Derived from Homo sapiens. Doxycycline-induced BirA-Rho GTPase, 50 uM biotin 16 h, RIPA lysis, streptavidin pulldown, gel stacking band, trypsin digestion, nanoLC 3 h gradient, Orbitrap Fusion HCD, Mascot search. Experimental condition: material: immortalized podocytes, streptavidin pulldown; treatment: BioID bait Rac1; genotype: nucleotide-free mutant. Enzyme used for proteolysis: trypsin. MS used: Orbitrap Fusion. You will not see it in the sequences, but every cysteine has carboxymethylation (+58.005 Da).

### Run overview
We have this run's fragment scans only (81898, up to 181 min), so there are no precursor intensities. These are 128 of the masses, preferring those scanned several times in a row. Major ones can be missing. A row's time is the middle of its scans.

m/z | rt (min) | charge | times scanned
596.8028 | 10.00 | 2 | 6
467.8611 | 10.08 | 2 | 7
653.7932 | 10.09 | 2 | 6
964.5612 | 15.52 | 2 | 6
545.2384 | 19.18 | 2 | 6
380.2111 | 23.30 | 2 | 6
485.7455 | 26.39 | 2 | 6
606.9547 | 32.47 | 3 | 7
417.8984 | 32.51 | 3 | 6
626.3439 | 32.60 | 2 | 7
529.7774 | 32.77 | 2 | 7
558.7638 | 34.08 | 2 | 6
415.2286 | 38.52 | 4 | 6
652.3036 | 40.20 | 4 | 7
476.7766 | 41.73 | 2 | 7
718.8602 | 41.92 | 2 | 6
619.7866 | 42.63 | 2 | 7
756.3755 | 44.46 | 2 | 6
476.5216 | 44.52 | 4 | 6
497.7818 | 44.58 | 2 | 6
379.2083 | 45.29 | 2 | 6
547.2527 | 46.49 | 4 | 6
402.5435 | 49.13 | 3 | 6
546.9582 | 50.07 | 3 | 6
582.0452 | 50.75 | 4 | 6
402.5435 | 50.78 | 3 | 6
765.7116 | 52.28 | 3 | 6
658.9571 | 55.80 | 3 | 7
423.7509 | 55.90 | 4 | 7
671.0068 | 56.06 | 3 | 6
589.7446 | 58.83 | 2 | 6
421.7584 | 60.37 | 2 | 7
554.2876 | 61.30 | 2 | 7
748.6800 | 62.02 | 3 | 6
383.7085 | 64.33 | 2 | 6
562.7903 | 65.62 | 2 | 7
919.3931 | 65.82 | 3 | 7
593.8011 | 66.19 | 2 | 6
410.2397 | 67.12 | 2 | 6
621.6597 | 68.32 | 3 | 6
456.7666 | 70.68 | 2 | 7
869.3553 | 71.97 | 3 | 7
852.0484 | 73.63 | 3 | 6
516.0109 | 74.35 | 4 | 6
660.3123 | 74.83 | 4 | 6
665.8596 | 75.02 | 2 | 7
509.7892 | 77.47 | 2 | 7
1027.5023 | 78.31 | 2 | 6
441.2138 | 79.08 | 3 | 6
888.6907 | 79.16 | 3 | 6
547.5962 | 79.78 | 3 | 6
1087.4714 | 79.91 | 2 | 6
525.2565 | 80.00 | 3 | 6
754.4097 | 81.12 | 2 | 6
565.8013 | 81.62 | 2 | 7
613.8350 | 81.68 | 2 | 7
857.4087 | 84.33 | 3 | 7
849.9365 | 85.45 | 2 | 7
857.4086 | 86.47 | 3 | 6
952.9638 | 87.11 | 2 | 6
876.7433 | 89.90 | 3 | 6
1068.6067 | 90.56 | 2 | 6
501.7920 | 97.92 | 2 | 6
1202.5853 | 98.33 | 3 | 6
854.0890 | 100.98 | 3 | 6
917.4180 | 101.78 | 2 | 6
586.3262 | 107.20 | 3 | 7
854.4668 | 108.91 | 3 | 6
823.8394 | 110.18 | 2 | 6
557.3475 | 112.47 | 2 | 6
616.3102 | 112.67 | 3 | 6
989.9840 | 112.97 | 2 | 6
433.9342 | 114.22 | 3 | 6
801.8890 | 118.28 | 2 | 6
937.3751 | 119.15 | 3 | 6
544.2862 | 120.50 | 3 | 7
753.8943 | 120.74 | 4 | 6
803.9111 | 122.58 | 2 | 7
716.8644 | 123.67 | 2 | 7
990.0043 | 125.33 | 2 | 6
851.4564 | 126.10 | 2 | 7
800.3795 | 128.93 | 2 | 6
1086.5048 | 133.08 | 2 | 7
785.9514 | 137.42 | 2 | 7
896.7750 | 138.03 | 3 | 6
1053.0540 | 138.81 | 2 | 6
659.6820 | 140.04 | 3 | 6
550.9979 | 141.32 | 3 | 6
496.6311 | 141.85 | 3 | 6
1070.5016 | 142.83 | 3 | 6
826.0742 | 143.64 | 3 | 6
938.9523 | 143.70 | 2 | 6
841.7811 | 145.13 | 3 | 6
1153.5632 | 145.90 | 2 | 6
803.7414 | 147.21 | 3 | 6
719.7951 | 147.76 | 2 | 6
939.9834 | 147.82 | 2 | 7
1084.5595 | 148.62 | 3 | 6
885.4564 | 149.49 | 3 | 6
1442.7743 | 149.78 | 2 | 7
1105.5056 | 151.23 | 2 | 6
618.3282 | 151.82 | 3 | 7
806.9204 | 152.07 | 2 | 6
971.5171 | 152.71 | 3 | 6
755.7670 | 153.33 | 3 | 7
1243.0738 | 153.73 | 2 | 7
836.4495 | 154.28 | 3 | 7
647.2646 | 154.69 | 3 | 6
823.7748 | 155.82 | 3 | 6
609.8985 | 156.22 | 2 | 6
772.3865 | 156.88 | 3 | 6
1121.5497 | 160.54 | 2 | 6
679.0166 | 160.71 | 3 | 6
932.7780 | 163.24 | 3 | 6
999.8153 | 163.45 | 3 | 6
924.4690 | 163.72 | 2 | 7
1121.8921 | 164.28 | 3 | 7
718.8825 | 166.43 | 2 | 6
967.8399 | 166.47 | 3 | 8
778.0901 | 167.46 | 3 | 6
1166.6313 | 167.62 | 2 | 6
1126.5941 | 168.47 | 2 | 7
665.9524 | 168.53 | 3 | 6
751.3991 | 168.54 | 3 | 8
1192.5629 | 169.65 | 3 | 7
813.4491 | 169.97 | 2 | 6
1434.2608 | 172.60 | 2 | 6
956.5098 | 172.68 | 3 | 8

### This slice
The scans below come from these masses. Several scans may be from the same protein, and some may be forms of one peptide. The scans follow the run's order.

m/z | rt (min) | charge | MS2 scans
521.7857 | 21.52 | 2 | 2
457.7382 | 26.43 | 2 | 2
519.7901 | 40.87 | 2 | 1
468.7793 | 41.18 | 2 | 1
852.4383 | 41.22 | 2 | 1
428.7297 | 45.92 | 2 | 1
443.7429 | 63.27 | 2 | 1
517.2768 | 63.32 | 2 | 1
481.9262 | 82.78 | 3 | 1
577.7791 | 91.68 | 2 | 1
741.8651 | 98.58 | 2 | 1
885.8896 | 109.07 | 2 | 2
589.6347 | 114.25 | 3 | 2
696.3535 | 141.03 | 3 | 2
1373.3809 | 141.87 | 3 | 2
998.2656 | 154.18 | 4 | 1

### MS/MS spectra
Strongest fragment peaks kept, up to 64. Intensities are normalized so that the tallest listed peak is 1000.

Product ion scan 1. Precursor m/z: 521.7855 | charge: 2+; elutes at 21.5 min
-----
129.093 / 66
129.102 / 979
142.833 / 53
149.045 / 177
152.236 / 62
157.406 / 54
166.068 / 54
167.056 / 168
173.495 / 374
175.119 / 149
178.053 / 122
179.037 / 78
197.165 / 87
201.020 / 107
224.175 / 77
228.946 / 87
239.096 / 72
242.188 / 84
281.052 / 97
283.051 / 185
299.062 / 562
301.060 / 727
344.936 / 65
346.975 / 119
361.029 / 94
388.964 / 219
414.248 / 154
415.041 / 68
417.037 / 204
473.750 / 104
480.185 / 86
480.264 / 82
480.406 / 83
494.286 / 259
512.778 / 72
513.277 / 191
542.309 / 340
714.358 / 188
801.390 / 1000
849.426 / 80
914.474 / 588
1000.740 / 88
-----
Marked peaks:
175.12  y1 +R
414.25  y4 +PAA
542.31  y5 +Q
714.36  y7 +GD
801.39  y8 +S
914.47  y9 +L
242.19  b2 +KL
224.18  b2-H2O
512.78  parent-H2O 2+
513.28  parent-NH3 2+
Best match: KLSGDQPAAR (secure, 99%)

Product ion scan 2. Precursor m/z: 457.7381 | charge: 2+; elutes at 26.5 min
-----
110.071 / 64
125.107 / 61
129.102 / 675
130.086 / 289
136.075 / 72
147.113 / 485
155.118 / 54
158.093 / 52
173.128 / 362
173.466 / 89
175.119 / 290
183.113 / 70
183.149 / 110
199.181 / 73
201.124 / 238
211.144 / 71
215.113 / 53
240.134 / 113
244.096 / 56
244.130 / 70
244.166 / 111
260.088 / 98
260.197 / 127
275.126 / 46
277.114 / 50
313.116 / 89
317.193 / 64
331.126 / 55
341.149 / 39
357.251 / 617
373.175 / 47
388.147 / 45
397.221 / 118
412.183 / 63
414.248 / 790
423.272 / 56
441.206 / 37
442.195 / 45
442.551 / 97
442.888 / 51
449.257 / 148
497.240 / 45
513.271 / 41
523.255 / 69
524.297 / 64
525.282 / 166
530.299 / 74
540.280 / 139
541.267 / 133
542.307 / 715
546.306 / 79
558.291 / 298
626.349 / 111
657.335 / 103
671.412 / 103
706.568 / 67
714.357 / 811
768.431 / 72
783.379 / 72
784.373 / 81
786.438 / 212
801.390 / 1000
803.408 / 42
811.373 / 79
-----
Relative to scan 1, the neutral mass is about 128.09 Da lighter. The peaks in common include scan 1's y1, y4, y5, y7 and y8.
Marked peaks:
175.12  y1 +R
317.19  y3 +AA
414.25  y4 +P
542.31  y5 +Q
657.34  y6 +D
714.36  y7 +G
801.39  y8 +S
201.12  b2 +LS
373.18  b4 +GD
158.09  y1-NH3
397.22  y4-NH3
525.28  y5-NH3
783.38  y8-H2O
183.11  b2-H2O
240.13  b3-H2O
173.13  a2
244.10  internal DQ
260.09  internal SGD
341.15  internal DQP
388.15  internal SGDQ
412.18  internal DQPA
Best match: LSGDQPAAR (secure, 99%)
Likely co-fragmented peptide: KDNTVPLK [z=2] - y1 147.11, b2 244.13, y2 260.20, y3 357.25, b5 558.29, y6 671.41, b7 768.43, y7 786.44

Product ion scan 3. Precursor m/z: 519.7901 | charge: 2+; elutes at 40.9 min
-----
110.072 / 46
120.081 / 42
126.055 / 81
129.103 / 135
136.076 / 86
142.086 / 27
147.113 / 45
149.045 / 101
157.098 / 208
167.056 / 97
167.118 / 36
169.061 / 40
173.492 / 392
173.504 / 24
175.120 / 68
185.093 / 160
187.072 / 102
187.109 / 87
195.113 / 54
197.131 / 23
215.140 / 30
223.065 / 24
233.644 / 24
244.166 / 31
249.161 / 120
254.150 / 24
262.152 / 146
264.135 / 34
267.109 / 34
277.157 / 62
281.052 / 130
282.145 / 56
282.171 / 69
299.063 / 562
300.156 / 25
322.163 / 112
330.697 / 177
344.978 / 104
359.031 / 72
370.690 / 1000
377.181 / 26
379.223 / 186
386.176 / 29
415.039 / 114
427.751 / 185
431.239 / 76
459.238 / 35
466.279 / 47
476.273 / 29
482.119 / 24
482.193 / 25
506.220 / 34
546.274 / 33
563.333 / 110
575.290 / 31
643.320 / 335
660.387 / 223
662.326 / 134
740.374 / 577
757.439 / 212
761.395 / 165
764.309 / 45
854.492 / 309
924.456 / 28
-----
Marked peaks:
175.12  y1 +R
466.28  y4 +PPP
563.33  y5 +P
282.17  y5 2+
660.39  y6 +P
330.70  y6 2+
757.44  y7 +P
379.22  y7 2+
854.49  y8 +P
427.75  y8 2+
476.27  y9 2+ +P
185.09  b2 +SP
282.15  b3 +P
264.14  b3-H2O
157.10  a2
254.15  a3
Best match: SPPPPPPPPR (secure, 99%)
Likely co-fragmented peptide: EGIPPDQQR [z=2] - b2 187.07, b3 300.16, y3 431.24, y5 643.32, y6 740.37

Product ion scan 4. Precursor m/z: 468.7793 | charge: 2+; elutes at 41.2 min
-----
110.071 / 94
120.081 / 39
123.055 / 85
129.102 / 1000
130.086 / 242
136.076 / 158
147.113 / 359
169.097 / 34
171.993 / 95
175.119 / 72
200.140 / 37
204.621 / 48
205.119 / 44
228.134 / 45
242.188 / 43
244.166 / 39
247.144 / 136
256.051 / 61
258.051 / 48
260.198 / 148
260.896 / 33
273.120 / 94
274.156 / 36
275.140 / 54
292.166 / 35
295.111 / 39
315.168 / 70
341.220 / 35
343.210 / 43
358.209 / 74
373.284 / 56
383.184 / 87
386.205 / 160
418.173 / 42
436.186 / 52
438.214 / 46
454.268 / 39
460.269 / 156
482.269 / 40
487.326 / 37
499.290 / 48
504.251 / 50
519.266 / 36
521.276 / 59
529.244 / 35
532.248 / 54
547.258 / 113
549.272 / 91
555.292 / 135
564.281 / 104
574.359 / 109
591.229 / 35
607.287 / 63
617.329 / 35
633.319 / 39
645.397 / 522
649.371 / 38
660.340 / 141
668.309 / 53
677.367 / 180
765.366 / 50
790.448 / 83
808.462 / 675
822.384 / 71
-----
Marked peaks:
147.11  y1 +K
260.20  y2 +L
373.28  y3 +L
487.33  y4 +N
244.17  y4 2+
574.36  y5 +S
645.40  y6 +A
808.46  y7 +Y
292.17  b2 +KY
564.28  b5 +ASN
677.37  b6 +L
790.45  b7 +L
129.10  y1-H2O
130.09  y1-NH3
242.19  y2-H2O
274.16  b2-H2O
275.14  b2-NH3
547.26  b5-NH3
660.34  b6-NH3
649.37  a6
460.27  parent-NH3 2+
200.14  internal NL-CO
228.13  internal NL
273.12  internal ASN
315.17  internal SNL
341.22  internal NLL
386.21  internal ASNL
436.19  internal YASN
136.08  immonium Y
Best match: KYASNLLK (secure, 99%)

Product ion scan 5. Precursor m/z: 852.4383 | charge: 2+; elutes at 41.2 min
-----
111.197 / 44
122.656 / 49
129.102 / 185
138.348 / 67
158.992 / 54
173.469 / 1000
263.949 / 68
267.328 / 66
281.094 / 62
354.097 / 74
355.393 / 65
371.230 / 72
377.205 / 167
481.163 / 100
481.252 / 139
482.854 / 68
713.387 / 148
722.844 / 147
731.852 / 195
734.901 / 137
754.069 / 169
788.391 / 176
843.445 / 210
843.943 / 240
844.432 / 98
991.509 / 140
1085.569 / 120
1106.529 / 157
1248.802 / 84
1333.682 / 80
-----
Marked peaks:
377.21  y3 +TEK
991.51  y8
1106.53  y9 +D
731.85  y12 2+ +EQV
788.39  y13 2+ +I
371.23  b3 +KIE
713.39  b6 +QVD
129.10  y1-H2O
722.84  y12-H2O 2+
843.45  parent-H2O 2+
843.94  parent-H2O 2+ M+1
Best match: KIEQVDKEDEITEK (probable, 90%)

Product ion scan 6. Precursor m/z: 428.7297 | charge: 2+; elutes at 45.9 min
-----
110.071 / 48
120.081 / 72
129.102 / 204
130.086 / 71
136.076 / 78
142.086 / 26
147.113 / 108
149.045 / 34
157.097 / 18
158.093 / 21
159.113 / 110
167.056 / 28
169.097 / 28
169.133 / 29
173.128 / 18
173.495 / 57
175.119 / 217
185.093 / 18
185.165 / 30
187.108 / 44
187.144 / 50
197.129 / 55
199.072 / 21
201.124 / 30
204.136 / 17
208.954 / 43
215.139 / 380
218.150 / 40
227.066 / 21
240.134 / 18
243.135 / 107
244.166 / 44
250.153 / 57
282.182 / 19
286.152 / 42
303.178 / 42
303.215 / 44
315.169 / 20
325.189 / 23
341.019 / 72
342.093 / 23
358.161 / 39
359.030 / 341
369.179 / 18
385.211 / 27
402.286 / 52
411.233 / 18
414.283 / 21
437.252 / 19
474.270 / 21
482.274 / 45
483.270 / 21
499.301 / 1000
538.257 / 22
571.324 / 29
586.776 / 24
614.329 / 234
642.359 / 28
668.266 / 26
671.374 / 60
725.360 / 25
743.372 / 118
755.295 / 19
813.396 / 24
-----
Marked peaks:
175.12  y1 +R
303.18  y2 +Q
499.30  y4 +PV
250.15  y4 2+
614.33  y5 +D
743.37  y6 +E
243.14  b2 +LE
358.16  b3 +D
158.09  y1-NH3
286.15  y2-NH3
482.27  y4-NH3
725.36  y6-H2O
215.14  a2
169.13  internal PV-CO
197.13  internal PV
325.19  internal PVQ
Best match: LEDPVQR (secure, 99%)

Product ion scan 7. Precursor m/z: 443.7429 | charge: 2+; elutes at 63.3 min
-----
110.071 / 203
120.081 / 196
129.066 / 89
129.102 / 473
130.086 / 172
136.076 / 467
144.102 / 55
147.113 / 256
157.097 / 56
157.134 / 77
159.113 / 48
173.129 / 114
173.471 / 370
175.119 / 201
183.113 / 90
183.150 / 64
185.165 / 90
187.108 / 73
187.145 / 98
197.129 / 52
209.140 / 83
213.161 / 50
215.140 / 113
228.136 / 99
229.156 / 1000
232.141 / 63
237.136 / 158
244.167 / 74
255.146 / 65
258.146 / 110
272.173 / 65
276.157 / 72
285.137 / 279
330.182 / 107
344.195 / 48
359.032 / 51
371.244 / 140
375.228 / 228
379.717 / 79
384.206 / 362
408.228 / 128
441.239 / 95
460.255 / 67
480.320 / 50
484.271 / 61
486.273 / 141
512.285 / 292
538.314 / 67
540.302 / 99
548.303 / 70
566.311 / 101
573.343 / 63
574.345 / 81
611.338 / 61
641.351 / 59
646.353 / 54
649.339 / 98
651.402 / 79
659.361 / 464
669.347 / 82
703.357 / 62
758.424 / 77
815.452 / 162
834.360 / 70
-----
Marked peaks:
147.11  y1 +K
276.16  y2 +E
375.23  y3 +V
512.29  y4 +H
659.36  y5 +F
330.18  y5 2+
758.42  y6 +V
379.72  y6 2+
815.45  y7 +G
408.23  y7 2+
129.07  b2 +AG
228.14  b3 +V
611.34  b6 +FHV
129.10  y1-H2O
130.09  y1-NH3
258.15  y2-H2O
641.35  y5-H2O
384.21  internal VFH
110.07  immonium H
120.08  immonium F
Best match: AGVFHVEK (secure, 99%)

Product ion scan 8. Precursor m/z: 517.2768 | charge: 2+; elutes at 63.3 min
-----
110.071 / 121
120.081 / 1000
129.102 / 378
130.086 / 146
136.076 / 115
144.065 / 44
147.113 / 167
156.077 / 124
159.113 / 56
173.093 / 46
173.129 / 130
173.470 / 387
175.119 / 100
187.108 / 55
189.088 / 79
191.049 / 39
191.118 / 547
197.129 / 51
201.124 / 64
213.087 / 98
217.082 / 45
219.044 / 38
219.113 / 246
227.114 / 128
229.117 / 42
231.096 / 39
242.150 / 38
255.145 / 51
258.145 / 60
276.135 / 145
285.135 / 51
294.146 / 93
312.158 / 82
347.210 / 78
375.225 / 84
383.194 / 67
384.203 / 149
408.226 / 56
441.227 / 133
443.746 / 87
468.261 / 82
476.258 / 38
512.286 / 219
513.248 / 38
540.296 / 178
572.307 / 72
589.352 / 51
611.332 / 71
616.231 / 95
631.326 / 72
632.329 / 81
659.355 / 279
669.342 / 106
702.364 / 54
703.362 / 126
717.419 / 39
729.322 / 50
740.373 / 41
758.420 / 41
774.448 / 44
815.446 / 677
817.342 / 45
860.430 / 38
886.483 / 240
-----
Relative to scan 7, this peptide measures about 147.07 Da heavier. Recurring here: that scan's y1, y3, y4, y5, y6, y7 and y7 2+. Shifted by that mass: that scan's b2 to 276.14 (b3 here).
Marked peaks:
147.11  y1 +K
375.23  y3 +VE
512.29  y4 +H
659.36  y5 +F
758.42  y6 +V
815.45  y7 +G
408.23  y7 2+
886.48  y8 +A
443.75  y8 2+
219.11  b2 +FA
276.14  b3 +G
129.10  y1-H2O
130.09  y1-NH3
258.15  y2-H2O
191.12  a2
285.14  internal FH
384.20  internal VFH
441.23  internal GVFH
513.25  internal FHVE
110.07  immonium H
120.08  immonium F
Best match: FAGVFHVEK (secure, 99%)

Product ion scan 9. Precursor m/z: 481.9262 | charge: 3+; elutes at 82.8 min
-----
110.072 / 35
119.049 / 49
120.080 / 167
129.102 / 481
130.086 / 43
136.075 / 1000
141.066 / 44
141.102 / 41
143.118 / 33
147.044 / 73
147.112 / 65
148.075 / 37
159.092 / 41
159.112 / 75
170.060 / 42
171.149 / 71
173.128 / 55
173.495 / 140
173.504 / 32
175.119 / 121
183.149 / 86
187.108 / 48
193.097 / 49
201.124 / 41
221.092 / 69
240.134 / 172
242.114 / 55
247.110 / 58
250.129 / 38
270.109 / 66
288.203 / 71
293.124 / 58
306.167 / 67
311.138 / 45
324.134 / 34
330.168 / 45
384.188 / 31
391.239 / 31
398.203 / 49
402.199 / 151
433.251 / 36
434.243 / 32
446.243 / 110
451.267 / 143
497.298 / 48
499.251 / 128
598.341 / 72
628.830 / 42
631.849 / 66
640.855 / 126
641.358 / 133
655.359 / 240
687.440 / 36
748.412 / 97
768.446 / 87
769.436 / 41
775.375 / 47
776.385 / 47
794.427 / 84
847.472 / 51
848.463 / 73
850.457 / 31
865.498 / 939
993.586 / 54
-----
Marked peaks:
175.12  y1 +R
288.20  y2 +I
451.27  y3 +Y
598.34  y4 +F
655.36  y5 +G
768.45  y6 +L
865.50  y7 +P
433.25  y7 2+
993.59  y8 +K
497.30  y8 2+
640.86  y11 2+ +GTE
221.09  b2 +YG
434.24  y3-NH3
848.46  y7-NH3
631.85  y11-H2O 2+
193.10  a2
311.14  internal FY
120.08  immonium F
136.08  immonium Y
641.36  y11 2+ M+1
Best match: YGTEKPLGFYIR (secure, 99%)

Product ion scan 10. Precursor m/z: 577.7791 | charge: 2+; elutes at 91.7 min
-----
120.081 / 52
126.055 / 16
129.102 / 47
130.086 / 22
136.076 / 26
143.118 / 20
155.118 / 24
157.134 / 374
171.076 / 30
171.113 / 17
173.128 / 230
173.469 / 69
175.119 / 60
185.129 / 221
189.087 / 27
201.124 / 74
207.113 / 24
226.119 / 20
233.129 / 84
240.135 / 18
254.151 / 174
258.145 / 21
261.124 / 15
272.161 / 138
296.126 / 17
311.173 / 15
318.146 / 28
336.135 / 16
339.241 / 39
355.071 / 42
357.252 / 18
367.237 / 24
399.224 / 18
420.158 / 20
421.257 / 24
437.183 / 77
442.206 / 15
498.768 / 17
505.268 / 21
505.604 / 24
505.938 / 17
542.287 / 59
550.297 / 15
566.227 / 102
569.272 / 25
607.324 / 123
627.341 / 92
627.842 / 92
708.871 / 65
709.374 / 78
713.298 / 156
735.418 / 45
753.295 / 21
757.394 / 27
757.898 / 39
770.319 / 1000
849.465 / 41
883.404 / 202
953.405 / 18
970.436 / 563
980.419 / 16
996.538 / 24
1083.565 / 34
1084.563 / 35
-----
Marked peaks:
175.12  y1 +R
336.14  y2 +C
437.18  y3 +T
566.23  y4 +E
713.30  y5 +F
770.32  y6 +G
883.40  y7 +I
442.21  y7 2+
970.44  y8 +S
185.13  b2 +AL
272.16  b3 +S
420.16  y3-NH3
753.30  y6-NH3
953.41  y8-NH3
254.15  b3-H2O
367.24  b4-H2O
157.13  a2
569.27  parent-NH3 2+
143.12  internal IG-CO
171.11  internal IG
173.13  internal LS-CO
201.12  internal LS
240.14  internal SIG-H2O
258.15  internal SIG
120.08  immonium F
Best match: ALSIGFETCR (secure, 99%)

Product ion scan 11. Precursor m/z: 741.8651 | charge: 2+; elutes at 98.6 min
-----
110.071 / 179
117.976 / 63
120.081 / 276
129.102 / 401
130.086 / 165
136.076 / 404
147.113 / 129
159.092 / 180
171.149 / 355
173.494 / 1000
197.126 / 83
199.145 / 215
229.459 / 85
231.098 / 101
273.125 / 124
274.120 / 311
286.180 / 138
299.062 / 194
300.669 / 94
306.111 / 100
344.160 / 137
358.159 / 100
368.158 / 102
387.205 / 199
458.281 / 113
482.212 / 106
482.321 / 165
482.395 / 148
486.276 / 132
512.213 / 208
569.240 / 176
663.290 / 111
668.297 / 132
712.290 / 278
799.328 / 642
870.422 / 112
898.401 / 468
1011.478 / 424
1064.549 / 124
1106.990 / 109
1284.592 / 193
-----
Marked peaks:
231.10  y2 +PD
368.16  y3 +H
512.21  y5 +GS
712.29  y7 +AE
799.33  y8 +S
898.40  y9 +V
1011.48  y10 +L
1284.59  y12 +SW
199.15  b2 +VV
286.18  b3 +S
171.15  a2
387.21  internal SWL
486.28  internal VSWL
110.07  immonium H
159.09  immonium W
Best match: VVSWLVSAEGSHPD (secure, 99%)

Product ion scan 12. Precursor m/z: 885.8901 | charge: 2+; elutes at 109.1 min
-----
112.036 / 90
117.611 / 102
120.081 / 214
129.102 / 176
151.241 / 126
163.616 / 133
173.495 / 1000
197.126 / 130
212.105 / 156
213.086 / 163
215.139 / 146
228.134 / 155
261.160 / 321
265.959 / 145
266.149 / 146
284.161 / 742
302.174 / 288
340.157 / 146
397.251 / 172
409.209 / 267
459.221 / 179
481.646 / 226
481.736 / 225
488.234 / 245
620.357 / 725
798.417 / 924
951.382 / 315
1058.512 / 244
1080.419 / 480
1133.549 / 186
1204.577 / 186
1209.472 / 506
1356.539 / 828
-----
Marked peaks:
951.38  y7
1080.42  y8 +E
1209.47  y9 +E
1356.54  y10 +F
302.17  b3 +LST
284.16  b3-H2O
397.25  b4-H2O
120.08  immonium F
Best match: LSTIFEECDEELER (probable, 90%)

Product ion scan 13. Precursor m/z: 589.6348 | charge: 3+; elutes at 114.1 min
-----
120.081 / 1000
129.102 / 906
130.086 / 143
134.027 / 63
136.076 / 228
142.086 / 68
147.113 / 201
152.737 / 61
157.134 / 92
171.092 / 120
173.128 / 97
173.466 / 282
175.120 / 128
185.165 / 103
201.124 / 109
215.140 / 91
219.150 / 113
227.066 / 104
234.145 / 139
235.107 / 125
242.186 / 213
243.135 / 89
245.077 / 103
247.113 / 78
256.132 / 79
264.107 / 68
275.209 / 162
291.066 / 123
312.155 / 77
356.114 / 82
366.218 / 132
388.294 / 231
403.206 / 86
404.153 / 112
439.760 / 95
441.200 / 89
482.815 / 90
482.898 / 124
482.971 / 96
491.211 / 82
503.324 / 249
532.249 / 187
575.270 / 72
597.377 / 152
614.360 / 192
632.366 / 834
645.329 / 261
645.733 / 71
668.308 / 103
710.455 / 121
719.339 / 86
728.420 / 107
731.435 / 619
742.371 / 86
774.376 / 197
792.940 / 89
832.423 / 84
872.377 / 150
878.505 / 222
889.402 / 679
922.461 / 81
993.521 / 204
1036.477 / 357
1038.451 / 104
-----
Marked peaks:
147.11  y1 +K
275.21  y2 +K
388.29  y3 +L
503.32  y4 +D
632.37  y5 +E
731.44  y6 +V
366.22  y6 2+
878.51  y7 +F
439.76  y7 2+
993.52  y8 +D
242.19  b2 +KL
403.21  b3 +C
532.25  b4 +E
645.33  b5 +L
774.38  b6 +E
889.40  b7 +D
1036.48  b8 +F
129.10  y1-H2O
130.09  y1-NH3
614.36  y5-H2O
872.38  b7-NH3
215.14  internal EL-CO
227.07  internal ED-H2O
243.14  internal EL
245.08  internal ED
291.07  internal CE
404.15  internal LCE
120.08  immonium F
Best match: KLCELEDFVEDLKK (secure, 99%)

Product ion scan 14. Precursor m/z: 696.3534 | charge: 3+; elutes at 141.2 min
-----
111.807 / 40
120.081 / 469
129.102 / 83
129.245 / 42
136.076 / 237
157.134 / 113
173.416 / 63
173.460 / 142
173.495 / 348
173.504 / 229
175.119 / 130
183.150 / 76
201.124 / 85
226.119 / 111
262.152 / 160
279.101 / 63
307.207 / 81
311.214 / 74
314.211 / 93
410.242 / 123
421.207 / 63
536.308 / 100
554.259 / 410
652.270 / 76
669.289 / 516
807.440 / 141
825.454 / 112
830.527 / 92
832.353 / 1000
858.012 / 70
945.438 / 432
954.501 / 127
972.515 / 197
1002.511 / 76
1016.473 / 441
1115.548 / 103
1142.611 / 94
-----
Marked peaks:
175.12  y1 +R
262.15  y2 +S
554.26  y4 +YE
669.29  y5 +D
832.35  y6 +Y
945.44  y7 +L
1016.47  y8 +A
1115.55  y9 +V
226.12  b3 +AGP
410.24  b5 +LA
825.45  b10
972.52  b11 +F
1142.61  b13 +VA
652.27  y5-NH3
807.44  b10-H2O
954.50  b11-H2O
201.12  internal VT
279.10  internal YD
120.08  immonium F
136.08  immonium Y
Best match: AGPLAGGVTTFVALYDYESR (secure, 99%)

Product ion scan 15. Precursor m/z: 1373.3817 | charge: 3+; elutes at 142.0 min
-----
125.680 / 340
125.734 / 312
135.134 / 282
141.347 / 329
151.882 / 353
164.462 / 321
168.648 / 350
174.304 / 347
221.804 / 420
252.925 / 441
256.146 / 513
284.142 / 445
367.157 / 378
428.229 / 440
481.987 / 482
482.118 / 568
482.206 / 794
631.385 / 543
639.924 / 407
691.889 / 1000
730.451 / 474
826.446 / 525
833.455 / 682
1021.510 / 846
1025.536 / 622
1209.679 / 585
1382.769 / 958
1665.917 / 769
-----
Marked peaks:
631.39  y6
730.45  y7 +V
1382.77  y13
691.89  y13 2+
1665.92  y15 +PW
833.46  y15 2+
428.23  b5
1025.54  b11
1209.68  b13 +AL
826.45  b17 2+
1021.51  b20 2+ +TQC
256.15  internal PW-CO
284.14  internal PW
Best match: KGAGNPQASTLALQSNITQCLLGQPWPLNEAQVQASVVK (uncertain, 60%) or other (uncertain, 40%)

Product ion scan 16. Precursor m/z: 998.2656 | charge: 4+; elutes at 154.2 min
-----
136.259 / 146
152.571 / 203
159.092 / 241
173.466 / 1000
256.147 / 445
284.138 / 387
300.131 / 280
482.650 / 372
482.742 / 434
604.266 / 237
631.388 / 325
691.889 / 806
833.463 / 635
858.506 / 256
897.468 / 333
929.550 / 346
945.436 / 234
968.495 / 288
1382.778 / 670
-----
Marked peaks:
631.39  y6
858.51  y8 +QV
929.55  y9 +A
1382.78  y13
691.89  y13 2+
833.46  y15 2+ +PW
897.47  y16 2+ +Q
300.13  b4
968.50  b11
159.09  immonium W
Best match: GAGNPQASTLALQSNITQCLLGQPWPLNEAQVQASVVK (uncertain, 60%) or other (uncertain, 40%)

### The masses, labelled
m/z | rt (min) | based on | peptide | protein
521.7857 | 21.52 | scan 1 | KLSGDQPAAR | TCOF1
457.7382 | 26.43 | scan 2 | LSGDQPAAR | TCOF1
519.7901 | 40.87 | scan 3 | SPPPPPPPPR | KIAA1217
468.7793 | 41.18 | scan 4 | KYASNLLK | DVL3
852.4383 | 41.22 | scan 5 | KIEQVDKEDEITEK | NOP58
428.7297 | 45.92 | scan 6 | LEDPVQR | KIAA1217
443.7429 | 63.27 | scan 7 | AGVFHVEK | CD44
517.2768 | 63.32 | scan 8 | FAGVFHVEK | CD44
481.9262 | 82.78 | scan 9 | YGTEKPLGFYIR | PARD6B
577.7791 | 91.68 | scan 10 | ALSIGFETCR | CD44
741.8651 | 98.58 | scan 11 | VVSWLVSAEGSHPD | DVL3
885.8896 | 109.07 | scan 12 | LSTIFEECDEELER | KIAA1217
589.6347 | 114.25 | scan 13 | KLCELEDFVEDLKK | KIAA1217
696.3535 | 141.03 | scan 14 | AGPLAGGVTTFVALYDYESR | SRC
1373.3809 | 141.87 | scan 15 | KGAGNPQASTLALQSNITQCLLGQPWPLNEAQVQASVVK (uncertain) | TCOF1, if the peptide is right
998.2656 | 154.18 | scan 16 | GAGNPQASTLALQSNITQCLLGQPWPLNEAQVQASVVK (uncertain) | TCOF1, if the peptide is right

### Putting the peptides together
- Scans 1 and 2: 2 peptides of Treacle protein (TCOF1, Q13428). These scans cover residues 1348-1357 of its 1488 residues. Scans 15 and 16 may belong here too.
- Scans 3, 6, 12 and 13: 4 peptides of Sickle tail protein homolog (KIAA1217, Q5T5P2). These scans cover residues 696-702, 724-737, 1044-1053 and 1460-1473 of its 1943 residues.
- Scans 4 and 11: 2 peptides of Segment polarity protein dishevelled homolog DVL-3 (DVL3, Q92997). These scans cover residues 74-87 and 466-473 of its 716 residues.
- Scans 7, 8 and 10: 3 peptides of CD44 antigen (CD44, P16070). These scans cover residues 30-38 and 69-78 of its 742 residues.